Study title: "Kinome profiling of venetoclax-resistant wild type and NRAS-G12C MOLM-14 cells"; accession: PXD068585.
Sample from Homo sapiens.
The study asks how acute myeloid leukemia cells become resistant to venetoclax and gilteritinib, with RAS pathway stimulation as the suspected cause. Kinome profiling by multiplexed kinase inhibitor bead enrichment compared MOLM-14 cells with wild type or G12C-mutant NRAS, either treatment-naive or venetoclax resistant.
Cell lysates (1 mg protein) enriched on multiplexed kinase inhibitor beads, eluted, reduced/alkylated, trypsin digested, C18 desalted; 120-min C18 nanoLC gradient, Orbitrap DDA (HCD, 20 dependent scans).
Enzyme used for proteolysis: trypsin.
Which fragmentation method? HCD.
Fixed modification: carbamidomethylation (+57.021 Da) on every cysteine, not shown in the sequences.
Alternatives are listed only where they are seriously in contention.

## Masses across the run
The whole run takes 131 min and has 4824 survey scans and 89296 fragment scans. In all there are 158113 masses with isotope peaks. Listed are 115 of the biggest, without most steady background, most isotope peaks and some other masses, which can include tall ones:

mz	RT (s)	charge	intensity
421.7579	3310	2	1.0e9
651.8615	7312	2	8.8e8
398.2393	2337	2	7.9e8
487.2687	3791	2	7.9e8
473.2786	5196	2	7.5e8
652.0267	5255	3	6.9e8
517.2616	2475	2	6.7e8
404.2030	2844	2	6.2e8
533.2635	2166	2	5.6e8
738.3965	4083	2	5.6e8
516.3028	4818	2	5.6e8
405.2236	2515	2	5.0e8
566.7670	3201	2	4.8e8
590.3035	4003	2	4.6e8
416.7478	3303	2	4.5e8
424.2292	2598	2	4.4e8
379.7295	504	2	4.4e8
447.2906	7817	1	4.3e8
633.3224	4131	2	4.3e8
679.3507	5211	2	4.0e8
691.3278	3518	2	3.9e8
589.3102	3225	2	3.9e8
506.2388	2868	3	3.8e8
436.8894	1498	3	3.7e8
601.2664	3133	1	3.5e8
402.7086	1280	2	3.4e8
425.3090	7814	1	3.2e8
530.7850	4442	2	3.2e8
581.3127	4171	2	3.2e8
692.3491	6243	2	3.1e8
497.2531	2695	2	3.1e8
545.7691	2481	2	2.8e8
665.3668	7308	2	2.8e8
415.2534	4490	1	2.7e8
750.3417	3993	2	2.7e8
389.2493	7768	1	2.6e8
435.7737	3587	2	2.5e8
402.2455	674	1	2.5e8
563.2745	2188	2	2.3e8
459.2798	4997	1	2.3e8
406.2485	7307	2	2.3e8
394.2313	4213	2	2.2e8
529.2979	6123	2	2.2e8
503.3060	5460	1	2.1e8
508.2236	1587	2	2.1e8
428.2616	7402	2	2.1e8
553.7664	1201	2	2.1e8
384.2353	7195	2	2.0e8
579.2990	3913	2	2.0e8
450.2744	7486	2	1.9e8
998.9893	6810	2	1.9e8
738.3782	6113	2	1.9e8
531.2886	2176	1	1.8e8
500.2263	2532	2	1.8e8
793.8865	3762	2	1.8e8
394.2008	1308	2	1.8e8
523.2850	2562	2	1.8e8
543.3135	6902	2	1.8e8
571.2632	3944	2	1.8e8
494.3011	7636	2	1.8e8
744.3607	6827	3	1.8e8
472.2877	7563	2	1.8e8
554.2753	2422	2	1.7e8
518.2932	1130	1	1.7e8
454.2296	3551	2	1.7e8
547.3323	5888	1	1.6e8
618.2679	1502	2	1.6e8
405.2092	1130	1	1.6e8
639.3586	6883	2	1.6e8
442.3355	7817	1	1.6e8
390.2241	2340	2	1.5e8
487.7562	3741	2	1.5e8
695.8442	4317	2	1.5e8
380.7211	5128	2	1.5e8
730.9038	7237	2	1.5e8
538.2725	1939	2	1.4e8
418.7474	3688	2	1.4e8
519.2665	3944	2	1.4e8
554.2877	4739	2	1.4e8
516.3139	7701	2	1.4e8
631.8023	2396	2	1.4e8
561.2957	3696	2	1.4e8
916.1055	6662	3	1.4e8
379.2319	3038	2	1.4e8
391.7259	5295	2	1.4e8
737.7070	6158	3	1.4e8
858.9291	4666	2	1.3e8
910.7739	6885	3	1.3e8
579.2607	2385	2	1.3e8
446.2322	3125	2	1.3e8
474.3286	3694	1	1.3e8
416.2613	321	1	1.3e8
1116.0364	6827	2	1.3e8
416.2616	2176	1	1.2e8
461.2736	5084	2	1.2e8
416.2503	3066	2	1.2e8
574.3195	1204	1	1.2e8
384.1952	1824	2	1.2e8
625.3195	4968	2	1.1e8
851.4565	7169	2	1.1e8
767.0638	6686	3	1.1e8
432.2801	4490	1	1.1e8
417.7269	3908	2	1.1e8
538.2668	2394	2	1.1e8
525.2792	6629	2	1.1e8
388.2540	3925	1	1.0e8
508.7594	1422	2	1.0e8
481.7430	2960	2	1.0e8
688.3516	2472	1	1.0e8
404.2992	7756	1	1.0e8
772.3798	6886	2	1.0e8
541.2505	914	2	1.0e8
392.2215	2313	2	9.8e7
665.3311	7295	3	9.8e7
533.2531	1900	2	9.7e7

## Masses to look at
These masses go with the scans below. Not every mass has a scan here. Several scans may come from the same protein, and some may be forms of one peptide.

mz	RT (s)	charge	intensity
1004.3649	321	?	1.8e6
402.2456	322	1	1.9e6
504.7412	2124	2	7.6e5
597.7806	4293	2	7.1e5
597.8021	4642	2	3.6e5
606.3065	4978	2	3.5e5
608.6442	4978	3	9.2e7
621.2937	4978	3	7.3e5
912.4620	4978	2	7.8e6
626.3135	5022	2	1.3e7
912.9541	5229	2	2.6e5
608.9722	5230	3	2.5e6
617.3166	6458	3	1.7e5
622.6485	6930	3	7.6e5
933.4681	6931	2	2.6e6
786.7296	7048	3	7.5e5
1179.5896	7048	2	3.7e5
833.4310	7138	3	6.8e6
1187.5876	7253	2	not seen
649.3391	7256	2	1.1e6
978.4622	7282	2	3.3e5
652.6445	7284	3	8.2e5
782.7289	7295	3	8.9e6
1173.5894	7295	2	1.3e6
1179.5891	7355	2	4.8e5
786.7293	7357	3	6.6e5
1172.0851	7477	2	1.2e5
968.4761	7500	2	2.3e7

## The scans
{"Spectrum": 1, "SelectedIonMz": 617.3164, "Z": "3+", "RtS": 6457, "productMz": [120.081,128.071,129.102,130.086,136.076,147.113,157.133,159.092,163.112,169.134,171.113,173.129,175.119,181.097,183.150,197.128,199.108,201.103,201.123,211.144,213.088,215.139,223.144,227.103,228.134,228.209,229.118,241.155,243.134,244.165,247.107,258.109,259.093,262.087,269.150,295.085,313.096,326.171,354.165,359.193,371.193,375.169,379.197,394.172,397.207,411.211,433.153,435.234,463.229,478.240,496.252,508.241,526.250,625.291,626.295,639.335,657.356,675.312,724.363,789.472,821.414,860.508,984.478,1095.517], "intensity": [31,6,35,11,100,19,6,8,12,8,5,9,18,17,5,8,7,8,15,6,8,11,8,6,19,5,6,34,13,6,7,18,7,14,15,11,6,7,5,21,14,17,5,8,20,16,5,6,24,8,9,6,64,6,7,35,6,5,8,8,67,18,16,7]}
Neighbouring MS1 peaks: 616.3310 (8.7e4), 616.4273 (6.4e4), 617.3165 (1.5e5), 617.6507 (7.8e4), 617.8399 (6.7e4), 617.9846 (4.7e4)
Fragment annotation: 147.11 = y1 +K, 359.19 = y3 +PD, 496.25 = y4 +H, 625.29 = y5 +E, 724.36 = y6 +V, 821.41 = y7 +P, 411.21 = y7++, 984.48 = y8 +Y, 269.15 = b2 +[+26.0157]-EL, 397.21 = b3 +Q, 526.25 = b4 +E, 639.34 = b5 +L, 129.10 = y1-H2O, 130.09 = y1-NH3, 478.24 = y4-H2O, 1095.52 = y9-NH3, 379.20 = b3-H2O, 508.24 = b4-H2O, 128.07 = a1, 241.16 = a2, 169.13 = int. PV-CO, 197.13 = int. PV, 201.12 = int. VE-CO, 213.09 = int. PD, 215.14 = int. EL-CO, 228.13 = int. VQ, 229.12 = int. VE, 243.13 = int. EL, 258.11 = int. QE, 326.17 = int. PVE, 371.19 = int. LQE, 463.23 = int. PVEH, 675.31 = int. PVEHPD, 136.08 = imm Y
Sequence: [+26.0157]-ELQELVQYPVEHPDK
Estimated confidence: 0.90
Also possible: none in contention

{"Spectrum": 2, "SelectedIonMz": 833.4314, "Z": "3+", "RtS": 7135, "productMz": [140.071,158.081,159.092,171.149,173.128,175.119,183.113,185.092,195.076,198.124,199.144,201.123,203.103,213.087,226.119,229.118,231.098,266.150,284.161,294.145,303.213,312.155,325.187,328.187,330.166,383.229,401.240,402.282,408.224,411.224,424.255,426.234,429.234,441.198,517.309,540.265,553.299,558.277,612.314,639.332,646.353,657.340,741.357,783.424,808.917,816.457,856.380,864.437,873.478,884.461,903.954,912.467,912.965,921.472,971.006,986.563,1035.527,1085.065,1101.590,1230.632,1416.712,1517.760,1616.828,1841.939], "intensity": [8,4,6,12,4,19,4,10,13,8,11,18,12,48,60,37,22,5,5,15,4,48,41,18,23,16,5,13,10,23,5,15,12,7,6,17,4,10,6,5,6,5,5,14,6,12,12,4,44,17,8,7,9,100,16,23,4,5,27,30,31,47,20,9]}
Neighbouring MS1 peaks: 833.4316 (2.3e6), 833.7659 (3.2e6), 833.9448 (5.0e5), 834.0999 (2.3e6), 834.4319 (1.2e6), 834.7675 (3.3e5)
Fragment annotation: 175.12 = y1 +R, 303.21 = y2 +K, 402.28 = y3 +V, 517.31 = y4 +D, 646.35 = y5 +E, 816.46 = y7 +GL, 873.48 = y8 +G, 986.56 = y9 +I, 1101.59 = y10 +D, 1230.63 = y11 +E, 1416.71 = y12 +W, 1517.76 = y13 +T, 1616.83 = y14 +V, 808.92 = y14++, 1841.94 = y16 +PQ, 921.47 = y16++, 971.01 = y17++ +V, 1035.53 = y18++ +E, 1085.07 = y19++ +V, 231.10 = b2 +ET, 330.17 = b3 +V, 429.23 = b4 +V, 558.28 = b5 +E, 657.34 = b6 +V, 912.47 = y16-H2O++, 912.97 = y16-NH3++, 213.09 = b2-H2O, 312.16 = b3-H2O, 411.22 = b4-H2O, 540.27 = b5-H2O, 639.33 = b6-H2O, 203.10 = a2, 401.24 = a4, 171.15 = int. VV-CO, 173.13 = int. TV-CO, 183.11 = int. TV-H2O, 198.12 = int. PQ-CO, 199.14 = int. VV, 201.12 = int. TV, 226.12 = int. PQ, 229.12 = int. VE, 325.19 = int. VPQ, 328.19 = int. VVE, 424.26 = int. VPQV, 426.23 = int. PQVT, 612.31 = int. PQVTW, 741.36 = int. PQVTWE, 159.09 = imm W
Sequence: ETVVEVPQVTWEDIGGLEDVKR
Estimated confidence: 0.99
Also possible: none in contention

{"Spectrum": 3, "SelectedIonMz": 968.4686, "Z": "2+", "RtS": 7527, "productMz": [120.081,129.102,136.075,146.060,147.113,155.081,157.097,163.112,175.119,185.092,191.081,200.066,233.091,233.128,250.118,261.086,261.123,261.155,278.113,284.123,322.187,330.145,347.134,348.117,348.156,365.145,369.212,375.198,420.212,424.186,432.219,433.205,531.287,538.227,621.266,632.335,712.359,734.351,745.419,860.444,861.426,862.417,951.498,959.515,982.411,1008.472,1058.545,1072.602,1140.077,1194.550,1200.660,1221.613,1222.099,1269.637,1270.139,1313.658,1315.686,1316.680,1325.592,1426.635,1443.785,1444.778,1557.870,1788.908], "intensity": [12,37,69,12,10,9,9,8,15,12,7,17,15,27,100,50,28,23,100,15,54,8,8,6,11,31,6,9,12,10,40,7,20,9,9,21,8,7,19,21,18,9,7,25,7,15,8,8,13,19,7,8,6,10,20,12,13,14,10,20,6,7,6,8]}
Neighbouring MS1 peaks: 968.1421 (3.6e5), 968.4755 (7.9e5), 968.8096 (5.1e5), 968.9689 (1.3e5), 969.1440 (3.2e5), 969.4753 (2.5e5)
Fragment annotation: 175.12 = y1 +R, 1008.47 = y9, 1194.55 = y10 +W, 1325.59 = y11 +M, 1426.64 = y12 +T, 155.08 = b2 +GP, 284.12 = b3 +E, 120.08 = imm F
Sequence: GPELLTMWFGESEANVR
Estimated confidence: 0.90
Also possible: none in contention
Likely also present: NYSPYYNTIDDLKDQIVDLTVGNNK [z=3] - 147.11 = y1, 261.16 = y2, 278.11 = b2, 365.15 = b3, 375.20 = y3, 432.22 = y4, 531.29 = y5, 632.34 = y6, 745.42 = y7, 860.44 = y8, 959.52 = y9, 1072.60 = y10, 1200.66 = y11, 1315.69 = y12, 1443.79 = y13

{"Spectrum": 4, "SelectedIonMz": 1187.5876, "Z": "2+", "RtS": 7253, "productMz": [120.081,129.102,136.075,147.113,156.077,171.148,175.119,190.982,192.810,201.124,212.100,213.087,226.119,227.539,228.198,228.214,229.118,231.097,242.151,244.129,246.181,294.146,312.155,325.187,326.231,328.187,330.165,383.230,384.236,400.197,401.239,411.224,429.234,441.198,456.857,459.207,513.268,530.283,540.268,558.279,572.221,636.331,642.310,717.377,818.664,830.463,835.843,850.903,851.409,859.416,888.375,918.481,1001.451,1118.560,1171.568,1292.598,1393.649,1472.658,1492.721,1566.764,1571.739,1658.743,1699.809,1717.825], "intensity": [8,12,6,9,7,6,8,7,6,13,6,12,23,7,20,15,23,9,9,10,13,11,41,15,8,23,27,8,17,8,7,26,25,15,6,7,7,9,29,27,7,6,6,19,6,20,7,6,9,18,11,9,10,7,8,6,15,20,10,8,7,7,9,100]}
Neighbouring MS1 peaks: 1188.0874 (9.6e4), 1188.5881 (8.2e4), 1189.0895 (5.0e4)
Compared with scan 2, this peptide measures about 124.11 Da lighter. Shared peaks include scan 2's b2, b3, b4 and b5. Moved by the same mass, divided by the ion's charge: scan 2's y12 to 1292.60 (y11 here), y13 to 1393.65 (y12 here), y14 to 1492.72 (y13 here), y16 to 1717.83 (y15 here), y16++ to 859.42 (y15++ here).
Fragment annotation: 147.11 = y1 +K, 246.18 = y2 +V, 717.38 = y7, 830.46 = y8 +I, 1292.60 = y11 +W[+31.9898]ED, 1393.65 = y12 +T, 1492.72 = y13 +V, 1717.83 = y15 +PQ, 859.42 = y15++, 231.10 = b2 +ET, 330.17 = b3 +V, 429.23 = b4 +V, 558.28 = b5 +E, 129.10 = y1-H2O, 1699.81 = y15-H2O, 850.90 = y15-NH3++, 213.09 = b2-H2O, 312.16 = b3-H2O, 411.22 = b4-H2O, 540.27 = b5-H2O, 401.24 = a4, 530.28 = a5, 201.12 = int. TV, 226.12 = int. PQ, 229.12 = int. VE, 325.19 = int. VPQ, 328.19 = int. VVE, 851.41 = y15-NH3++ 13C
Sequence: ETVVEVPQVTW[+31.9898]EDIGGLEDVK
Estimated confidence: 0.85
Also possible: none in contention

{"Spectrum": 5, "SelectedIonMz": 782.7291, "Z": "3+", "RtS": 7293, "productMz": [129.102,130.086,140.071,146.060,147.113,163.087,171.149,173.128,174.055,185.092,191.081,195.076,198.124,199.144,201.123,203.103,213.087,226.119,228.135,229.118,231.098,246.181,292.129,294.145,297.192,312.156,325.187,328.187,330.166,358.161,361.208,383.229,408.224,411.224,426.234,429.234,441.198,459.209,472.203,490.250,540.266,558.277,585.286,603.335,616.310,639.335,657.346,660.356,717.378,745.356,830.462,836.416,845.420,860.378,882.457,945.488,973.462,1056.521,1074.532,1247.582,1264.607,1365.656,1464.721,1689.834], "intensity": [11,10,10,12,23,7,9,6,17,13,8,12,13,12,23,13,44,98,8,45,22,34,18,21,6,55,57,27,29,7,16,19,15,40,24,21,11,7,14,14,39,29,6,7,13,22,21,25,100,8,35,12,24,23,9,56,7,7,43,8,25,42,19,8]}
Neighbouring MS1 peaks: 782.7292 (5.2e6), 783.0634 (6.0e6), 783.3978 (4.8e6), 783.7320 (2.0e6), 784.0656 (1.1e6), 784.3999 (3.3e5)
Relative to scan 4, this peptide measures about 28.00 Da lighter. Recurring here: scan 4's b2, b3, b4, b5, y1, y2, y7 and y8. Shifted by that mass, divided by the ion's charge: scan 4's y11 to 1264.61, y12 to 1365.66, y13 to 1464.72, y15 to 1689.83, y15++ to 845.42.
Fragment annotation: 147.11 = y1 +K, 246.18 = y2 +V, 361.21 = y3 +D, 490.25 = y4 +E, 603.34 = y5 +L, 660.36 = y6 +G, 717.38 = y7 +G, 830.46 = y8 +I, 945.49 = y9 +D, 1074.53 = y10 +E, 1264.61 = y11 +W[+3.9949], 1365.66 = y12 +T, 1464.72 = y13 +V, 1689.83 = y15 +PQ, 845.42 = y15++, 231.10 = b2 +ET, 330.17 = b3 +V, 429.23 = b4 +V, 558.28 = b5 +E, 657.35 = b6 +V, 882.46 = b8 +PQ, 129.10 = y1-H2O, 130.09 = y1-NH3, 1056.52 = y10-H2O, 1247.58 = y11-NH3, 836.42 = y15-H2O++, 213.09 = b2-H2O, 312.16 = b3-H2O, 411.22 = b4-H2O, 540.27 = b5-H2O, 639.34 = b6-H2O, 203.10 = a2, 171.15 = int. VV-CO, 173.13 = int. TV-CO, 198.12 = int. PQ-CO, 199.14 = int. VV, 201.12 = int. TV, 226.12 = int. PQ, 228.14 = int. QV, 229.12 = int. VE, 292.13 = int. TW[+3.9949], 325.19 = int. VPQ, 328.19 = int. VVE, 358.16 = int. EDI, 426.23 = int. PQVT, 616.31 = int. PQVTW[+3.9949], 745.36 = int. PQVTW[+3.9949]E
Sequence: ETVVEVPQVTW[+3.9949]EDIGGLEDVK
Estimated confidence: 0.90
Also possible: none in contention

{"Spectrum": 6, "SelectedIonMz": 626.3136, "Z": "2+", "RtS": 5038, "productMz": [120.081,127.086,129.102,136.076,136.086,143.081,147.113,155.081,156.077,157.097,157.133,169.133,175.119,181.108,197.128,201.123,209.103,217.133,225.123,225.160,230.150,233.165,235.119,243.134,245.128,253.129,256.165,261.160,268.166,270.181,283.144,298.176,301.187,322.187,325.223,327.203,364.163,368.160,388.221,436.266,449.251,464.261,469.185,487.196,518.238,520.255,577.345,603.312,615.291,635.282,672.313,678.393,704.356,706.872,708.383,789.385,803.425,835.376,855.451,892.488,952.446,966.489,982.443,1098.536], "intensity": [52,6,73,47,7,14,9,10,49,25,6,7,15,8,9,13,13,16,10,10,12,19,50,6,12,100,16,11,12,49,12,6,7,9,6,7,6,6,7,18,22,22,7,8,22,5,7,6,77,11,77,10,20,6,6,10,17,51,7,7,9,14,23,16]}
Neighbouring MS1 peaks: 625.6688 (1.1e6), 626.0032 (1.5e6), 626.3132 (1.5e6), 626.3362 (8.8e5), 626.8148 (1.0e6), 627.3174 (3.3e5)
Fragment annotation: 147.11 = y1 +K, 364.16 = y3 +CG, 518.24 = y5 +PG, 615.29 = y6 +P, 672.31 = y7 +G, 835.38 = y8 +Y, 982.44 = y9 +F, 157.10 = b2 +GV, 270.18 = b3 +L, 129.10 = a2, 127.09 = int. GP-CO, 155.08 = int. GP, 233.17 = int. LF-CO, 261.16 = int. LF, 368.16 = int. FYG, 469.19 = int. PPGCG, 120.08 = imm F, 136.08 = imm Y
Sequence: GVLFYGPPGCGK
Estimated confidence: 0.99
Also possible: none in contention

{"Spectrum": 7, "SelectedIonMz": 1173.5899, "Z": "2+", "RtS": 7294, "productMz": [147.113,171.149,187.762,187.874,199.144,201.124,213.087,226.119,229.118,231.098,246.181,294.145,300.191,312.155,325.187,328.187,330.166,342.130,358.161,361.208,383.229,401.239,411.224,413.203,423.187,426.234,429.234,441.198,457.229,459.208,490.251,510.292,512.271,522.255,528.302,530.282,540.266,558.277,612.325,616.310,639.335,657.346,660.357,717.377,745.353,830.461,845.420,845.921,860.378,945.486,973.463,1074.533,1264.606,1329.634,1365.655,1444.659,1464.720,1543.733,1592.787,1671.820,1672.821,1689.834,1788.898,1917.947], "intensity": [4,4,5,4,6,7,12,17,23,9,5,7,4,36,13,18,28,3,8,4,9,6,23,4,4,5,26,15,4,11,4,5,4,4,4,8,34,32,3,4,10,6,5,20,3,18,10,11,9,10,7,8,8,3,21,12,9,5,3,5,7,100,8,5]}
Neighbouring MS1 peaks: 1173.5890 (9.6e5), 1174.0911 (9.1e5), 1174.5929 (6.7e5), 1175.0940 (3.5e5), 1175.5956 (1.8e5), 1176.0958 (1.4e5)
Same neutral mass as scan 5, in a different charge state and at about the same time. Shared peaks include scan 5's y8, y9, y10, y11, y12, y13, y15 and y15++.
Fragment annotation: 147.11 = y1 +K, 246.18 = y2 +V, 361.21 = y3 +D, 490.25 = y4 +E, 660.36 = y6 +GL, 717.38 = y7 +G, 830.46 = y8 +I, 945.49 = y9 +D, 1074.53 = y10 +E, 1264.61 = y11 +W[+3.9949], 1365.66 = y12 +T, 1464.72 = y13 +V, 1592.79 = y14 +Q, 1689.83 = y15 +P, 845.42 = y15++, 1788.90 = y16 +V, 1917.95 = y17 +E, 231.10 = b2 +ET, 330.17 = b3 +V, 429.23 = b4 +V, 558.28 = b5 +E, 657.35 = b6 +V, 1671.82 = y15-H2O, 1672.82 = y15-NH3, 213.09 = b2-H2O, 312.16 = b3-H2O, 411.22 = b4-H2O, 540.27 = b5-H2O, 639.34 = b6-H2O, 401.24 = a4, 530.28 = a5, 171.15 = int. VV-CO, 199.14 = int. VV, 201.12 = int. TV, 226.12 = int. PQ, 229.12 = int. VE, 300.19 = int. TVV, 325.19 = int. VPQ, 328.19 = int. VVE, 358.16 = int. EDI, 426.23 = int. PQVT, 457.23 = int. LEDV, 616.31 = int. PQVTW[+3.9949], 745.35 = int. PQVTW[+3.9949]E, 845.92 = y15++ 13C
Sequence: ETVVEVPQVTW[+3.9949]EDIGGLEDVK
Estimated confidence: 0.90
Also possible: none in contention

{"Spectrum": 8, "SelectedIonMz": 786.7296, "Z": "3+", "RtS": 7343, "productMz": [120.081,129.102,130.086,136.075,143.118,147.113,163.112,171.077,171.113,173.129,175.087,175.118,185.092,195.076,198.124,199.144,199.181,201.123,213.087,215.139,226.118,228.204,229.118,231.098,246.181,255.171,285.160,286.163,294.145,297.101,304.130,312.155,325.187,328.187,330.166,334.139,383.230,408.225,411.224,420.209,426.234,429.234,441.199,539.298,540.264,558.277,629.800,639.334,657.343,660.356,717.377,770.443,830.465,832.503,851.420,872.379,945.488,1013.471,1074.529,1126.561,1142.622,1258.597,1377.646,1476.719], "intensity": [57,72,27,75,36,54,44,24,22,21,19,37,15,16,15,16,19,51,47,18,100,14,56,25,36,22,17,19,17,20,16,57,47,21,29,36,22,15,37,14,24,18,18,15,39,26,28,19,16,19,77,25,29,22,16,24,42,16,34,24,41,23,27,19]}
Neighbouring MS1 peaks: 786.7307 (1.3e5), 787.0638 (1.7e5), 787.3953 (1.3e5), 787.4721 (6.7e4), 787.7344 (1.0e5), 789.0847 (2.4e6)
Relative to scan 5, this peptide measures about 12.00 Da heavier. The peaks in common include scan 5's b6, y1, y2, y6, y7, y8, y9 and y10. Shifted by that mass, divided by the ion's charge: that scan's y12 to 1377.65, y13 to 1476.72, y15++ to 851.42.
Fragment annotation: 147.11 = y1 +K, 246.18 = y2 +V, 660.36 = y6, 717.38 = y7 +G, 830.47 = y8 +I, 945.49 = y9 +D, 1074.53 = y10 +E, 1377.65 = y12 +TW[+15.9949], 1476.72 = y13 +V, 851.42 = y15++ +PQ, 231.10 = b2 +ET, 330.17 = b3 +V, 429.23 = b4 +V, 558.28 = b5 +E, 657.34 = b6 +V, 129.10 = y1-H2O, 130.09 = y1-NH3, 1258.60 = y11-H2O, 629.80 = y11-H2O++, 213.09 = b2-H2O, 312.16 = b3-H2O, 411.22 = b4-H2O, 540.26 = b5-H2O, 639.33 = b6-H2O, 325.19 = int. VPQ, 328.19 = int. VVE, 426.23 = int. PQVT
Sequence: ETVVEVPQVTW[+15.9949]EDIGGLEDVK
Estimated confidence: 0.75
Also possible: none in contention

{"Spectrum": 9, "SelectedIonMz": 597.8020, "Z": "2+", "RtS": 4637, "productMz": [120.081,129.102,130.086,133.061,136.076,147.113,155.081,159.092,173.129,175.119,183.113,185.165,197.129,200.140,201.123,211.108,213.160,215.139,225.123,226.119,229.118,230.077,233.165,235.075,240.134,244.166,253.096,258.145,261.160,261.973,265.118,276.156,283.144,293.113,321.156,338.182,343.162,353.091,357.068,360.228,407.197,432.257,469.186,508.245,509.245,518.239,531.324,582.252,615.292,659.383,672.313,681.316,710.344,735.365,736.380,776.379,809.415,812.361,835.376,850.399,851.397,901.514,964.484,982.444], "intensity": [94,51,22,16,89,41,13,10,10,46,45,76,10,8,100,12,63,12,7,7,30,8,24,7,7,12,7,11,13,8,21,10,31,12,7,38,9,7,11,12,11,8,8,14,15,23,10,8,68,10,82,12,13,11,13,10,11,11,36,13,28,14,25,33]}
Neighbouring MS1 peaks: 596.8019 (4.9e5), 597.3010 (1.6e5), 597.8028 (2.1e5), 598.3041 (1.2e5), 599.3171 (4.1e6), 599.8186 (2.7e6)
Compared with scan 6, this peptide measures about 57.02 Da lighter. The peaks in common include scan 6's y1, y5, y6, y7, y8 and y9. Shifted by that mass: that scan's b3 to 213.16 (b2 here).
Fragment annotation: 147.11 = y1 +K, 518.24 = y5, 615.29 = y6 +P, 672.31 = y7 +G, 835.38 = y8 +Y, 982.44 = y9 +F, 213.16 = b2 +VL, 360.23 = b3 +F, 129.10 = y1-H2O, 130.09 = y1-NH3, 185.17 = a2, 155.08 = int. GP, 233.17 = int. LF-CO, 261.16 = int. LF, 469.19 = int. PPGCG, 120.08 = imm F, 136.08 = imm Y
Sequence: VLFYGPPGCGK
Estimated confidence: 0.99
Also possible: none in contention

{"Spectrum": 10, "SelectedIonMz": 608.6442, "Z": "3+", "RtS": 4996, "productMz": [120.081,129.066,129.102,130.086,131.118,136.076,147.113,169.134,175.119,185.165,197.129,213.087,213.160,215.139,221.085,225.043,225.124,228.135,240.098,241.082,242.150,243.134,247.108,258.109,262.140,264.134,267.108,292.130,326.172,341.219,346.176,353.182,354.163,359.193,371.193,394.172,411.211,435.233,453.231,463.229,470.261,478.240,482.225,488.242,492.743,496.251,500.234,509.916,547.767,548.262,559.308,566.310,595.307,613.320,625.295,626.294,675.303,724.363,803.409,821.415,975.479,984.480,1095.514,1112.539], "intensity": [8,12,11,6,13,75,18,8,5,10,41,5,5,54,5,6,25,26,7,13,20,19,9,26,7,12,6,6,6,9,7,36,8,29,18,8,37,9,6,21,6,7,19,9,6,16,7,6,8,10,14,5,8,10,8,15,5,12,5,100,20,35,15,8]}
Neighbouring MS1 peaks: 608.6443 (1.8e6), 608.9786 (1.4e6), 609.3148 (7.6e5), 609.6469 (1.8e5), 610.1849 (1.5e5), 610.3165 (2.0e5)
Against scan 1, this peptide measures about 26.02 Da lighter. The peaks in common include scan 1's y1, y3, y4, y5, y6, y7, y7++ and y8. Shifted by that mass: scan 1's b2 to 243.13, b3 to 371.19, b4 to 500.23, b5 to 613.32.
Fragment annotation: 147.11 = y1 +K, 262.14 = y2 +D, 359.19 = y3 +P, 496.25 = y4 +H, 625.30 = y5 +E, 724.36 = y6 +V, 821.42 = y7 +P, 411.21 = y7++, 984.48 = y8 +Y, 492.74 = y8++, 1112.54 = y9 +Q, 243.13 = b2 +EL, 371.19 = b3 +Q, 500.23 = b4 +E, 613.32 = b5 +L, 129.10 = y1-H2O, 130.09 = y1-NH3, 478.24 = y4-H2O, 803.41 = y7-H2O, 1095.51 = y9-NH3, 547.77 = y9-H2O++, 548.26 = y9-NH3++, 225.12 = b2-H2O, 353.18 = b3-H2O, 354.16 = b3-NH3, 482.23 = b4-H2O, 595.31 = b5-H2O, 215.14 = a2, 169.13 = int. PV-CO, 185.17 = int. LV-CO, 197.13 = int. PV, 213.09 = int. PD, 213.16 = int. LV, 228.14 = int. VQ, 240.10 = int. QE-H2O, 242.15 = int. LQ, 258.11 = int. QE, 264.13 = int. QY-CO, 267.11 = int. EH, 292.13 = int. QY, 326.17 = int. PVE, 341.22 = int. LVQ, 463.23 = int. PVEH, 470.26 = int. QELV, 136.08 = imm Y
Sequence: ELQELVQYPVEHPDK
Estimated confidence: 0.99
Also possible: none in contention

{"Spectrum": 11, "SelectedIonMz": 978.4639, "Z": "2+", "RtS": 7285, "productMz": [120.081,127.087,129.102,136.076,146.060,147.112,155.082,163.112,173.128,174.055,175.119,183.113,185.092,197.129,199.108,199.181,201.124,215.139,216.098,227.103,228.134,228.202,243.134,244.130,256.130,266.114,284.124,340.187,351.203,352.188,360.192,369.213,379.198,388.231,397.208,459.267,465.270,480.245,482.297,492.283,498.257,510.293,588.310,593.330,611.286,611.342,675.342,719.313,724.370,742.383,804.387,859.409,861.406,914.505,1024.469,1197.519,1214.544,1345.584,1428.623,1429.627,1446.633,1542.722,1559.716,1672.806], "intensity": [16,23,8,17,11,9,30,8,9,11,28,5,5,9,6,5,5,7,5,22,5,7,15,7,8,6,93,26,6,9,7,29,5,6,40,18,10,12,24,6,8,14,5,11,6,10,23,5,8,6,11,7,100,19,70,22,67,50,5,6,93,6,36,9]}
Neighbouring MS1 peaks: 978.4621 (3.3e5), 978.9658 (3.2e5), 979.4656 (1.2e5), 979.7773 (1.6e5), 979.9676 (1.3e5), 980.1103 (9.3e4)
Compared with scan 3, the neutral mass is about 19.99 Da heavier. Recurring here: scan 3's b2, b3 and y1. Shifted by that mass: scan 3's y11 to 1345.58, y12 to 1446.63.
Fragment annotation: 175.12 = y1 +R, 388.23 = y3 +NV, 459.27 = y4 +A, 588.31 = y5 +E, 675.34 = y6 +S, 804.39 = y7 +E, 861.41 = y8 +G, 1345.58 = y11 +M[+15.9949]W[+3.9949]F, 1446.63 = y12 +T, 1559.72 = y13 +L, 1672.81 = y14 +L, 155.08 = b2 +GP, 284.12 = b3 +E, 397.21 = b4 +L, 510.29 = b5 +L, 611.34 = b6 +T, 1428.62 = y12-H2O, 266.11 = b3-H2O, 379.20 = b4-H2O, 492.28 = b5-H2O, 593.33 = b6-H2O, 127.09 = a2, 256.13 = a3, 369.21 = a4, 482.30 = a5, 197.13 = int. LT-H2O, 199.11 = int. PE-CO, 215.14 = int. LT, 227.10 = int. PE, 243.13 = int. EL, 340.19 = int. PEL, 120.08 = imm F, 1429.63 = y12-H2O 13C
Sequence: GPELLTM[+15.9949]W[+3.9949]FGESEANVR
Estimated confidence: 0.90
Also possible: none in contention

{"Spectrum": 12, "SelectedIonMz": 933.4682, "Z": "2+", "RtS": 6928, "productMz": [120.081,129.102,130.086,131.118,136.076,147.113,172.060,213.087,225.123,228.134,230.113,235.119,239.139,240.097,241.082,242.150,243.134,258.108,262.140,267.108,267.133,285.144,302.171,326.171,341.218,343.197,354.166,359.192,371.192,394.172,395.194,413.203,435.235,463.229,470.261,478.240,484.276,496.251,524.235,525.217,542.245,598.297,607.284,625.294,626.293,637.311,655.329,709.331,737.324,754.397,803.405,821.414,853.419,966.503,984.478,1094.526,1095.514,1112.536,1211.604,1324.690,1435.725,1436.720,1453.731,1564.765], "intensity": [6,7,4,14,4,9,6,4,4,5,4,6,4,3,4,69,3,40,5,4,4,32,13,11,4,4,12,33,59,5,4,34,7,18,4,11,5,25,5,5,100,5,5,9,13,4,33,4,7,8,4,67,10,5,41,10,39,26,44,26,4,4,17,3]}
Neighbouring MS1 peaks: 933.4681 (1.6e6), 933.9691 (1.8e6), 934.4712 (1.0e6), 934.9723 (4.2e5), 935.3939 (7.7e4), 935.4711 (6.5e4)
Relative to scan 10, the neutral mass is about 42.01 Da heavier. Recurring here: that scan's y1, y2, y3, y4, y5, y7, y8 and y9. Shifted by that mass: that scan's b2 to 285.14, b3 to 413.20, b4 to 542.25, b5 to 655.33.
Fragment annotation: 147.11 = y1 +K, 262.14 = y2 +D, 359.19 = y3 +P, 496.25 = y4 +H, 625.29 = y5 +E, 821.41 = y7 +PV, 984.48 = y8 +Y, 1112.54 = y9 +Q, 1211.60 = y10 +V, 1324.69 = y11 +L, 1453.73 = y12 +E, 172.06 = b1 +[+42.0106]-E, 285.14 = b2 +L, 413.20 = b3 +Q, 542.25 = b4 +E, 655.33 = b5 +L, 754.40 = b6 +V, 129.10 = y1-H2O, 130.09 = y1-NH3, 478.24 = y4-H2O, 607.28 = y5-H2O, 803.41 = y7-H2O, 1094.53 = y9-H2O, 1095.51 = y9-NH3, 1435.73 = y12-H2O, 1564.77 = y13-NH3, 267.13 = b2-H2O, 395.19 = b3-H2O, 524.24 = b4-H2O, 525.22 = b4-NH3, 213.09 = int. PD, 225.12 = int. EL-H2O, 228.13 = int. VQ, 230.11 = int. QE-CO, 235.12 = int. HP, 240.10 = int. QE-H2O, 242.15 = int. LQ, 243.13 = int. EL, 258.11 = int. QE, 267.11 = int. EH, 326.17 = int. PVE, 341.22 = int. LVQ, 371.19 = int. LQE, 463.23 = int. PVEH, 470.26 = int. QELV, 484.28 = int. LQEL, 136.08 = imm Y, 1436.72 = y12-H2O 13C
Sequence: [+42.0106]-ELQELVQYPVEHPDK
Estimated confidence: 0.90
Also possible: none in contention

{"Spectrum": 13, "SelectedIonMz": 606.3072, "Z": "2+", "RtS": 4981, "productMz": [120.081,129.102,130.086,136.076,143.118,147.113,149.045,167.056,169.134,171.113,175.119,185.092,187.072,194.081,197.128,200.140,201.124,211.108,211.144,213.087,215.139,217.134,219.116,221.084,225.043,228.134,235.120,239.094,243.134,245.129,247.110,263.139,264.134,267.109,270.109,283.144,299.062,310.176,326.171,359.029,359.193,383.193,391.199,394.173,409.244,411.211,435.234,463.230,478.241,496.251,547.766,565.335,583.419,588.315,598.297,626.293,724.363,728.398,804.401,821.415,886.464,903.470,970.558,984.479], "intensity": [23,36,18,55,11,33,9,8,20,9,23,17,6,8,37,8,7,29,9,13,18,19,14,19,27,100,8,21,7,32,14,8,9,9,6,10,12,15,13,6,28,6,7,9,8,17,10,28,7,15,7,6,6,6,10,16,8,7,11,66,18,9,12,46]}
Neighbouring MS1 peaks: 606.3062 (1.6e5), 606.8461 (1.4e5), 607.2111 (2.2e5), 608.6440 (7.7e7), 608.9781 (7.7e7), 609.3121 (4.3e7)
Against scan 10, this peptide measures about 612.31 Da lighter. The two peak together, so the shorter may have broken off the longer in the ion source. Shared peaks include scan 10's y1, y3, y4, y6, y7, y7++ and y8.
Fragment annotation: 147.11 = y1 +K, 359.19 = y3 +PD, 496.25 = y4 +H, 724.36 = y6 +VE, 821.42 = y7 +P, 411.21 = y7++, 984.48 = y8 +Y, 228.13 = b2 +VQ, 391.20 = b3 +Y, 129.10 = y1-H2O, 130.09 = y1-NH3, 478.24 = y4-H2O, 547.77 = y9-H2O++, 211.11 = b2-NH3, 200.14 = a2, 169.13 = int. PV-CO, 185.09 = int. PD-CO, 197.13 = int. PV, 213.09 = int. PD, 235.12 = int. HP, 267.11 = int. EH, 326.17 = int. PVE, 463.23 = int. PVEH, 136.08 = imm Y
Sequence: VQYPVEHPDK
Estimated confidence: 0.99
Also possible: none in contention

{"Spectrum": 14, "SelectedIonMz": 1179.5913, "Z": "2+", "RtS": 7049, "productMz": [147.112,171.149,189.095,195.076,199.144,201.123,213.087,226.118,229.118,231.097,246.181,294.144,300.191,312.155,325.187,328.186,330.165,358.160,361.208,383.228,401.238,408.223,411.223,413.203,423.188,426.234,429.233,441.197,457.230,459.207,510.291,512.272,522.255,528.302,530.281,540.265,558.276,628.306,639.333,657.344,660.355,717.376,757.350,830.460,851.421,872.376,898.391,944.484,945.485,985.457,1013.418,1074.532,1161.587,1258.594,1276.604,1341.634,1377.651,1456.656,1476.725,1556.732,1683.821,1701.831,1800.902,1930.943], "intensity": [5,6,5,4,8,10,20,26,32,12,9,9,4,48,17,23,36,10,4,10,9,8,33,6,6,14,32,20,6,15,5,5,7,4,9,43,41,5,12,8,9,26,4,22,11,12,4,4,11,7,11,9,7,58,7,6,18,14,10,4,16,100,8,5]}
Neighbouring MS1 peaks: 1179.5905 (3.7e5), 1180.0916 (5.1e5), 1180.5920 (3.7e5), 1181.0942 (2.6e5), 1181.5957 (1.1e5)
Relative to scan 5, this peptide measures about 12.00 Da heavier. Shared peaks include that scan's y1, y2, y3, y6, y7, y8, y9 and y10. Shifted by that mass, divided by the ion's charge: scan 5's y11 to 1276.60, y12 to 1377.65, y13 to 1476.73, y15 to 1701.83, y15++ to 851.42.
Fragment annotation: 147.11 = y1 +K, 246.18 = y2 +V, 361.21 = y3 +D, 660.36 = y6 +GLE, 717.38 = y7 +G, 830.46 = y8 +I, 945.49 = y9 +D, 1074.53 = y10 +E, 1276.60 = y11 +W[+15.9949], 1377.65 = y12 +T, 1476.73 = y13 +V, 1701.83 = y15 +PQ, 851.42 = y15++, 1800.90 = y16 +V, 231.10 = b2 +ET, 330.17 = b3 +V, 429.23 = b4 +V, 558.28 = b5 +E, 657.34 = b6 +V, 1258.59 = y11-H2O, 1683.82 = y15-H2O, 213.09 = b2-H2O, 312.16 = b3-H2O, 411.22 = b4-H2O, 540.27 = b5-H2O, 639.33 = b6-H2O, 401.24 = a4, 530.28 = a5, 171.15 = int. VV-CO, 199.14 = int. VV, 201.12 = int. TV, 226.12 = int. PQ, 229.12 = int. VE, 300.19 = int. TVV, 325.19 = int. VPQ, 328.19 = int. VVE, 358.16 = int. EDI, 426.23 = int. PQVT, 457.23 = int. LEDV, 628.31 = int. PQVTW[+15.9949], 757.35 = int. PQVTW[+15.9949]E
Sequence: ETVVEVPQVTW[+15.9949]EDIGGLEDVK
Estimated confidence: 0.90
Also possible: none in contention

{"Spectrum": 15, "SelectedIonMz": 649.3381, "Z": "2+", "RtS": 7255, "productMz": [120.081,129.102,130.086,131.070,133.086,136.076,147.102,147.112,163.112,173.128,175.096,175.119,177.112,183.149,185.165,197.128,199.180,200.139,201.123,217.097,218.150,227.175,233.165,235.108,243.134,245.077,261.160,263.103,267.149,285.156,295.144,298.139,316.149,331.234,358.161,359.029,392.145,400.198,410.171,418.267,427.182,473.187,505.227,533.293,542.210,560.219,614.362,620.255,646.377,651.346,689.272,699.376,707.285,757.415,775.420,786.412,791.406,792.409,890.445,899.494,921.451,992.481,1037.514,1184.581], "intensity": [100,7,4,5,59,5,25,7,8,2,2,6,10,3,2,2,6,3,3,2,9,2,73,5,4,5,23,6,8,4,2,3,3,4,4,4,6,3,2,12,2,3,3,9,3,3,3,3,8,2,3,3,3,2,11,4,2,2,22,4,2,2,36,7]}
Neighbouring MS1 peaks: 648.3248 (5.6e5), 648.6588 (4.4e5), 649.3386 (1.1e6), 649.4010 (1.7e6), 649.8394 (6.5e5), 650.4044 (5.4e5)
Fragment annotation: 147.11 = y1 +K, 218.15 = y2 +A, 331.23 = y3 +I, 418.27 = y4 +S, 533.29 = y5 +D, 267.15 = y5++, 646.38 = y6 +L, 775.42 = y7 +E, 890.45 = y8 +D, 1037.51 = y9 +F, 1184.58 = y10 +F, 261.16 = b2 +LF, 129.10 = y1-H2O, 130.09 = y1-NH3, 200.14 = y2-H2O, 201.12 = y2-NH3, 757.42 = y7-H2O, 233.17 = a2, 235.11 = int. FD-CO, 243.13 = int. EL, 245.08 = int. DE, 263.10 = int. FD, 295.14 = int. FF, 298.14 = int. LDS-H2O, 316.15 = int. LDS, 358.16 = int. DEL, 392.15 = int. FDE, 410.17 = int. FFD, 473.19 = int. DELD, 505.23 = int. FDEL, 120.08 = imm F
Sequence: LFFDELDSIAK
Estimated confidence: 0.99
Also possible: none in contention

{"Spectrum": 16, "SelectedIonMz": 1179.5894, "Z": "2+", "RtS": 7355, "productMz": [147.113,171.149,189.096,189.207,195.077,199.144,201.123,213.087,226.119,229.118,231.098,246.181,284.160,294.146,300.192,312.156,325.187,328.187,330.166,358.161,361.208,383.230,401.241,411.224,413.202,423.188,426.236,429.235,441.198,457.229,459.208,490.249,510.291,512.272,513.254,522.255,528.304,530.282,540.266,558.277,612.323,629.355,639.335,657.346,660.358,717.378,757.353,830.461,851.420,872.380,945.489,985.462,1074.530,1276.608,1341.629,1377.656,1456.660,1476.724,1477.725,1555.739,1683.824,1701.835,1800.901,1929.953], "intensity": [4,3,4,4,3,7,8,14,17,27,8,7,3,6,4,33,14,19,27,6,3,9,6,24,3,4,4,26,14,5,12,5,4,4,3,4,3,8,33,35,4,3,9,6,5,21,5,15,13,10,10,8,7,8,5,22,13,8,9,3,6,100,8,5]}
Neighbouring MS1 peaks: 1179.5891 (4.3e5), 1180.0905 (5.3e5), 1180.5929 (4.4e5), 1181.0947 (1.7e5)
Same precursor as scan 14, but 5 min later. Recurring here: that scan's y9, y10, y11, y12, y13, y15, y15++ and y16.
Fragment annotation: 147.11 = y1 +K, 246.18 = y2 +V, 361.21 = y3 +D, 490.25 = y4 +E, 660.36 = y6 +GL, 717.38 = y7 +G, 830.46 = y8 +I, 945.49 = y9 +D, 1074.53 = y10 +E, 1276.61 = y11 +W[+15.9949], 1377.66 = y12 +T, 1476.72 = y13 +V, 1701.84 = y15 +PQ, 851.42 = y15++, 1800.90 = y16 +V, 1929.95 = y17 +E, 231.10 = b2 +ET, 330.17 = b3 +V, 429.24 = b4 +V, 558.28 = b5 +E, 657.35 = b6 +V, 1683.82 = y15-H2O, 213.09 = b2-H2O, 312.16 = b3-H2O, 411.22 = b4-H2O, 540.27 = b5-H2O, 639.34 = b6-H2O, 401.24 = a4, 530.28 = a5, 629.36 = a6, 171.15 = int. VV-CO, 199.14 = int. VV, 201.12 = int. TV, 226.12 = int. PQ, 229.12 = int. VE, 300.19 = int. TVV, 325.19 = int. VPQ, 328.19 = int. VVE, 358.16 = int. EDI, 426.24 = int. PQVT, 457.23 = int. LEDV, 757.35 = int. PQVTW[+15.9949]E, 1477.73 = y13 13C
Sequence: ETVVEVPQVTW[+15.9949]EDIGGLEDVK
Estimated confidence: 0.90
Also possible: none in contention

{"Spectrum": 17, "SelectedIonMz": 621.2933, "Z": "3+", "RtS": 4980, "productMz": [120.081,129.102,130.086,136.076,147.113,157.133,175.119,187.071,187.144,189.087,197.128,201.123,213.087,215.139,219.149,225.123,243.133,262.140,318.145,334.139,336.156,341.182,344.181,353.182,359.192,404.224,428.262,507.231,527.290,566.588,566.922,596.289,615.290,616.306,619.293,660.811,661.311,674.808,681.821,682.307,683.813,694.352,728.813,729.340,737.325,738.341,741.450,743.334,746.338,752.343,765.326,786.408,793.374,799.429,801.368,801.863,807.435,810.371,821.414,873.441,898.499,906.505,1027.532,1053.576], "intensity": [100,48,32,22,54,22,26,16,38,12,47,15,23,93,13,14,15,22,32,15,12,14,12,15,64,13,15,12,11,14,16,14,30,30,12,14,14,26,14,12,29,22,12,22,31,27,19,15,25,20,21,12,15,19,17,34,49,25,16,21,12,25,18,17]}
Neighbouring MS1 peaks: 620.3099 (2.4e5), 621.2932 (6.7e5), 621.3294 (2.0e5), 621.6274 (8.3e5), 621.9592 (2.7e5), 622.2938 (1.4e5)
Fragment annotation: 147.11 = y1 +K, 262.14 = y2 +D, 359.19 = y3 +P, 821.41 = y7, 746.34 = y12++, 810.37 = y13++ +Q, 243.13 = b2 +EL, 752.34 = b12++, 129.10 = y1-H2O, 130.09 = y1-NH3, 341.18 = y3-H2O, 801.37 = y13-H2O++, 801.86 = y13-NH3++, 225.12 = b2-H2O, 353.18 = b3-H2O, 743.33 = b12-H2O++, 215.14 = a2, 615.29 = precursor-H2O+++, 136.08 = imm Y
Sequence: ELQELVQYPVEHPDK, carrying a calcium ion in place of two protons (+37.947 Da) at an undetermined site
Estimated confidence: 0.40
Also possible: none in contention

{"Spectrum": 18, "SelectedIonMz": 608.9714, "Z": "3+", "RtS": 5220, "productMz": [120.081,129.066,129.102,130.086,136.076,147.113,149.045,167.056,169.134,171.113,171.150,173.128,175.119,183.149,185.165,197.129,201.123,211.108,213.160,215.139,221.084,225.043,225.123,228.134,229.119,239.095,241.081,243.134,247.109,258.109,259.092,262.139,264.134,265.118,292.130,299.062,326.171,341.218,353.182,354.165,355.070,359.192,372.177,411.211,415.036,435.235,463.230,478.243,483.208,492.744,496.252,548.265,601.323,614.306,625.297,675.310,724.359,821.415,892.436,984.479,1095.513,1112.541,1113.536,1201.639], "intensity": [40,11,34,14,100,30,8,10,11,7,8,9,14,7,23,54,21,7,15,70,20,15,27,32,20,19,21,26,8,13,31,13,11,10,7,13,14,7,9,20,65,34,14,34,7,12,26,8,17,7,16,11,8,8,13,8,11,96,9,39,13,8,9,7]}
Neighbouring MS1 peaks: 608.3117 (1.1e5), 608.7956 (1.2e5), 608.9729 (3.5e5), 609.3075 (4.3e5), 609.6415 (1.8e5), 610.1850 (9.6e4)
Against scan 10, this peptide measures about 0.98 Da heavier. Shared peaks include scan 10's y4, y5, y6, y7, y7++, y8, y8++ and y9. Moved by the same mass: that scan's b3 to 372.18, b5 to 614.31.
Fragment annotation: 147.11 = y1 +K, 262.14 = y2 +D, 359.19 = y3 +P, 496.25 = y4 +H, 625.30 = y5 +E, 724.36 = y6 +V, 821.42 = y7 +P, 411.21 = y7++, 984.48 = y8 +Y, 492.74 = y8++, 1112.54 = y9 +Q, 243.13 = b2 +EL, 372.18 = b3 +Q[+0.9840], 614.31 = b5 +EL, 129.10 = y1-H2O, 130.09 = y1-NH3, 478.24 = y4-H2O, 1095.51 = y9-NH3, 548.27 = y9-NH3++, 225.12 = b2-H2O, 354.17 = b3-H2O, 483.21 = b4-H2O, 215.14 = a2, 169.13 = int. PV-CO, 185.17 = int. LV-CO, 197.13 = int. PV, 201.12 = int. VE-CO, 211.11 = int. VE-H2O, 213.16 = int. LV, 228.13 = int. VQ, 229.12 = int. VE, 241.08 = int. Q[+0.9840]E-H2O, 259.09 = int. Q[+0.9840]E, 264.13 = int. QY-CO, 292.13 = int. QY, 326.17 = int. PVE, 341.22 = int. LVQ, 463.23 = int. PVEH, 675.31 = int. PVEHPD, 136.08 = imm Y, 1113.54 = y9 13C
Sequence: ELQ[+0.9840]ELVQYPVEHPDK
Estimated confidence: 0.98
Also possible: none in contention

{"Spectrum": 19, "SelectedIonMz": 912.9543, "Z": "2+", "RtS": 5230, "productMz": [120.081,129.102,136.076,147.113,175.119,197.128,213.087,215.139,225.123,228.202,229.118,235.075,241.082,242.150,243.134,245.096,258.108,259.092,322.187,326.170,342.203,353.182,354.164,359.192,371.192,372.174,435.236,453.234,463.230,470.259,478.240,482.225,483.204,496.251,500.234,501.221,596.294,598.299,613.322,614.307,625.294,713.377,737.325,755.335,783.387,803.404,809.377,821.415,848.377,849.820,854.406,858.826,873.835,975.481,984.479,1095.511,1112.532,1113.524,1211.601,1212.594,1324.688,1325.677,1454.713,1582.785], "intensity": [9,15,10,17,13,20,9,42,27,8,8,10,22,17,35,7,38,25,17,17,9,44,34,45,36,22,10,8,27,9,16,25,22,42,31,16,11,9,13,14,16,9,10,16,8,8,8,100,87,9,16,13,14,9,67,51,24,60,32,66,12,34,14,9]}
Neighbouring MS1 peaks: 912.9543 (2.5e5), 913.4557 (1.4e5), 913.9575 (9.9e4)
Same neutral mass as scan 18, in a different charge state and at about the same time. A modification may sit on another residue here, which would move the fragments between the two sites. Recurring here: scan 18's b2, y1, y3, y4, y5, y7 and y8.
Fragment annotation: 147.11 = y1 +K, 359.19 = y3 +PD, 496.25 = y4 +H, 625.29 = y5 +E, 821.42 = y7 +PV, 984.48 = y8 +Y, 1113.52 = y9 +Q[+0.9840], 1212.59 = y10 +V, 1325.68 = y11 +L, 1454.71 = y12 +E, 1582.79 = y13 +Q, 243.13 = b2 +EL, 371.19 = b3 +Q, 500.23 = b4 +E, 613.32 = b5 +L, 129.10 = y1-H2O, 478.24 = y4-H2O, 803.40 = y7-H2O, 1095.51 = y9-H2O, 225.12 = b2-H2O, 353.18 = b3-H2O, 354.16 = b3-NH3, 482.23 = b4-H2O, 483.20 = b4-NH3, 596.29 = b5-NH3, 215.14 = a2, 197.13 = int. PV, 213.09 = int. PD, 229.12 = int. VQ[+0.9840], 242.15 = int. LQ, 258.11 = int. QE, 326.17 = int. PVE, 342.20 = int. ELV, 463.23 = int. PVEH, 470.26 = int. QELV, 136.08 = imm Y
Sequence: ELQELVQ[+0.9840]YPVEHPDK
Estimated confidence: 0.90
Also possible: none in contention

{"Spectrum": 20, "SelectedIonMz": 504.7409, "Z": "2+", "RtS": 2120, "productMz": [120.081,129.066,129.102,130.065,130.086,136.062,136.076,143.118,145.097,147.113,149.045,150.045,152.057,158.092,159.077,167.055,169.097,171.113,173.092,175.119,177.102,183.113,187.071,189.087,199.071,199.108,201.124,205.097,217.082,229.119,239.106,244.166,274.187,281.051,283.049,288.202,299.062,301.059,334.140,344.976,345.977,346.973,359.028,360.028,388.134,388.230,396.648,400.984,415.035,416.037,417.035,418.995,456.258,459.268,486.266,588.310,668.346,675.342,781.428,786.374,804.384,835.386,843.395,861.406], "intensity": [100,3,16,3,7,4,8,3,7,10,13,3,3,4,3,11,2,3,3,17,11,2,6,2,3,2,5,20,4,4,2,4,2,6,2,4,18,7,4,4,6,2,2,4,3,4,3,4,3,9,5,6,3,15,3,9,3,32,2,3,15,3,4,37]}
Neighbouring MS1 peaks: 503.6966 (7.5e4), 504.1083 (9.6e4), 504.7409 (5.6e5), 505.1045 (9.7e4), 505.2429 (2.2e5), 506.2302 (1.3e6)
Compared with scan 11, the neutral mass is about 947.45 Da lighter. Recurring here: that scan's y1, y3, y4, y5, y6, y7 and y8.
Fragment annotation: 175.12 = y1 +R, 274.19 = y2 +V, 388.23 = y3 +N, 459.27 = y4 +A, 588.31 = y5 +E, 675.34 = y6 +S, 804.38 = y7 +E, 861.41 = y8 +G, 205.10 = b2 +FG, 334.14 = b3 +E, 158.09 = y1-NH3, 786.37 = y7-H2O, 843.40 = y8-H2O, 177.10 = a2, 159.08 = int. GE-CO, 187.07 = int. GE, 189.09 = int. ES-CO, 199.07 = int. ES-H2O, 217.08 = int. ES, 120.08 = imm F
Sequence: FGESEANVR
Estimated confidence: 0.99
Also possible: none in contention

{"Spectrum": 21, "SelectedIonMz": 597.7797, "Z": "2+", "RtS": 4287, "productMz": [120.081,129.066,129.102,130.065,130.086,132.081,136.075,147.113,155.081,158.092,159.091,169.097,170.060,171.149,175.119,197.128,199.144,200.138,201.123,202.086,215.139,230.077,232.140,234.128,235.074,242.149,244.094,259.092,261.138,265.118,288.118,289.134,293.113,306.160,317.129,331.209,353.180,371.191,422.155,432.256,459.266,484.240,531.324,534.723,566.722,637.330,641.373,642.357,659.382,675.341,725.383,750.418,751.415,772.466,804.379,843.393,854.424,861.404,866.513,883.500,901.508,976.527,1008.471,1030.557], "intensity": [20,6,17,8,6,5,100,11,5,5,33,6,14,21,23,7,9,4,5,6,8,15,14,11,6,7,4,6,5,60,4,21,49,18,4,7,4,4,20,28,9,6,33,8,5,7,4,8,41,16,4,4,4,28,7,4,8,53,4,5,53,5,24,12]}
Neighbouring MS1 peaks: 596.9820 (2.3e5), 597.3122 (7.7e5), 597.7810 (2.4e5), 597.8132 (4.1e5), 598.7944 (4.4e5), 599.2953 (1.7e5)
Against scan 20, the neutral mass is about 186.08 Da heavier. Shared peaks include scan 20's y1, y4, y6, y7 and y8.
Fragment annotation: 175.12 = y1 +R, 459.27 = y4 +ANV, 675.34 = y6 +SE, 804.38 = y7 +E, 861.40 = y8 +G, 1008.47 = y9 +F, 158.09 = y1-NH3, 843.39 = y8-H2O, 306.16 = a2, 288.12 = int. SEA, 120.08 = imm F, 159.09 = imm W
Sequence: WFGESEANVR
Estimated confidence: 0.99
Also possible: none in contention

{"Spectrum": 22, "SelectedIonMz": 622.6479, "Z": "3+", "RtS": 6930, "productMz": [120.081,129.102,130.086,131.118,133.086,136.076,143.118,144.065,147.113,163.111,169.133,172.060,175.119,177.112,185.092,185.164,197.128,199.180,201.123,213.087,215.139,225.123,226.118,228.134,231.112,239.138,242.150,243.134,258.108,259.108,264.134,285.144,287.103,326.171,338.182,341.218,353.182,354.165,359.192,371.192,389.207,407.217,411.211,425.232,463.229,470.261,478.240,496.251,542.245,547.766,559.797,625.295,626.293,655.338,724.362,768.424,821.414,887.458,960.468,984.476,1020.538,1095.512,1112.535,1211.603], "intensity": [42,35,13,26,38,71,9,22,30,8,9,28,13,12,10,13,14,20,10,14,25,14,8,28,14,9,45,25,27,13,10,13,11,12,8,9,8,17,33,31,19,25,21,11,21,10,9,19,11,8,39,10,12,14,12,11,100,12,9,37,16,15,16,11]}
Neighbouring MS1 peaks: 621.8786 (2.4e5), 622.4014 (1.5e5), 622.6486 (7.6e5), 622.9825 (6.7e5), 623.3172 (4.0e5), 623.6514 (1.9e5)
Same neutral mass and time as scan 12, whose b5, y3, y4, y5, y7, y8, y9 and y10 are here too. So it is probably the same peptide, although on its own this scan gives no match.
Fragment annotation: none
Sequence: none found

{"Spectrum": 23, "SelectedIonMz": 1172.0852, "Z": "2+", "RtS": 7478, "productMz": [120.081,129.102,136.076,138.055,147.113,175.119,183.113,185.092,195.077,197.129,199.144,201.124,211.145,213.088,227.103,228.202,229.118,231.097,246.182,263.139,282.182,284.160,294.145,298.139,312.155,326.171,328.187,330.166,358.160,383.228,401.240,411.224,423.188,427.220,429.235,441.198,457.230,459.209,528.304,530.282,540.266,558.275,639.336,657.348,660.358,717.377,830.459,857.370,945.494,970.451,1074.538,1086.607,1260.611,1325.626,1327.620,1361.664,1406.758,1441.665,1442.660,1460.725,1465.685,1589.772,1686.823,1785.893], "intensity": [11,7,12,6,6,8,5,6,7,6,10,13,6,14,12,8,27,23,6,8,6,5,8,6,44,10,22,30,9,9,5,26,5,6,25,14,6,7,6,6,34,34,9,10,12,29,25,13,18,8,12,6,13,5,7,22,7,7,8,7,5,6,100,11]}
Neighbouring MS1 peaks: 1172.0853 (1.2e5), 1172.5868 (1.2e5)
Relative to scan 7, the neutral mass is about 3.01 Da lighter. Recurring here: that scan's b6, y1, y2, y6, y7, y8, y9 and y10. Moved by the same mass: that scan's y14 to 1589.77, y15 to 1686.82, y16 to 1785.89.
Fragment annotation: 147.11 = y1 +K, 246.18 = y2 +V, 660.36 = y6, 717.38 = y7 +G, 830.46 = y8 +I, 945.49 = y9 +D, 1074.54 = y10 +E, 1260.61 = y11 +W, 1361.66 = y12 +T, 1460.73 = y13 +V, 1589.77 = y14 +Q[+0.9840], 1686.82 = y15 +P, 1785.89 = y16 +V, 231.10 = b2 +ET, 330.17 = b3 +V, 429.24 = b4 +V, 558.28 = b5 +E, 657.35 = b6 +V, 129.10 = y1-H2O, 213.09 = b2-H2O, 312.16 = b3-H2O, 411.22 = b4-H2O, 540.27 = b5-H2O, 639.34 = b6-H2O, 401.24 = a4, 530.28 = a5, 183.11 = int. TV-H2O, 197.13 = int. VP, 199.14 = int. VV, 201.12 = int. TV, 227.10 = int. PQ[+0.9840], 229.12 = int. VE, 326.17 = int. EVP, 328.19 = int. VVE, 358.16 = int. EDI, 427.22 = int. PQ[+0.9840]VT, 457.23 = int. LEDV
Sequence: ETVVEVPQ[+0.9840]VTWEDIGGLEDVK
Estimated confidence: 0.99
Also possible: none in contention

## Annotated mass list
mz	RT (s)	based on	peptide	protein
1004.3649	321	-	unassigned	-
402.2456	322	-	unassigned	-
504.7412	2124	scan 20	FGESEANVR	VCP
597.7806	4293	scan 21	WFGESEANVR	VCP
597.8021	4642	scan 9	VLFYGPPGCGK	VCP
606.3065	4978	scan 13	VQYPVEHPDK	VCP
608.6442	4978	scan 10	ELQELVQYPVEHPDK	VCP
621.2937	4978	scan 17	ELQELVQYPVEHPDK plus a calcium ion in place of two protons (+37.947 Da), site not determined (only a guess)	VCP, if the peptide is right
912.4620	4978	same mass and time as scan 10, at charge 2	ELQELVQYPVEHPDK	VCP
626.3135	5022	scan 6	GVLFYGPPGCGK	VCP
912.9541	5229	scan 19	ELQELVQ[+0.9840]YPVEHPDK	VCP
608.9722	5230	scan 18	ELQ[+0.9840]ELVQYPVEHPDK	VCP
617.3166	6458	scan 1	[+26.0157]-ELQELVQYPVEHPDK	VCP
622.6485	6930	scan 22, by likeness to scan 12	[+42.0106]-ELQELVQYPVEHPDK	VCP
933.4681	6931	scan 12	[+42.0106]-ELQELVQYPVEHPDK	VCP
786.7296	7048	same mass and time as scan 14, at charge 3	ETVVEVPQVTW[+15.9949]EDIGGLEDVK	VCP
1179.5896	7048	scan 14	ETVVEVPQVTW[+15.9949]EDIGGLEDVK	VCP
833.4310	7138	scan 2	ETVVEVPQVTWEDIGGLEDVKR	VCP
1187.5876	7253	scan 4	ETVVEVPQVTW[+31.9898]EDIGGLEDVK	VCP
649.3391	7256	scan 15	LFFDELDSIAK	VCP
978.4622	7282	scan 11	GPELLTM[+15.9949]W[+3.9949]FGESEANVR	VCP
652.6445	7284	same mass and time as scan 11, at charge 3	GPELLTM[+15.9949]W[+3.9949]FGESEANVR	VCP
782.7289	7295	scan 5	ETVVEVPQVTW[+3.9949]EDIGGLEDVK	VCP
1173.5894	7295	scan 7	ETVVEVPQVTW[+3.9949]EDIGGLEDVK	VCP
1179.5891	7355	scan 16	ETVVEVPQVTW[+15.9949]EDIGGLEDVK	VCP
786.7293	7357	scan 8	ETVVEVPQVTW[+15.9949]EDIGGLEDVK (uncertain)	VCP, if the peptide is right
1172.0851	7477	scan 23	ETVVEVPQ[+0.9840]VTWEDIGGLEDVK	VCP
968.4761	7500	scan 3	GPELLTMWFGESEANVR	VCP

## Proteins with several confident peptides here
- Scans 1, 2, 3, 4, 5, 6, 7, 9, 10, 11, 12, 13, 14, 15, 16, 18, 19, 20, 21 and 23: 10 peptides of Transitional endoplasmic reticulum ATPase (VCP, P55072). These scans cover residues 466-502, 513-524, 544-560 and 574-584 of its 806 residues. Scans 8 and 17 may belong here too.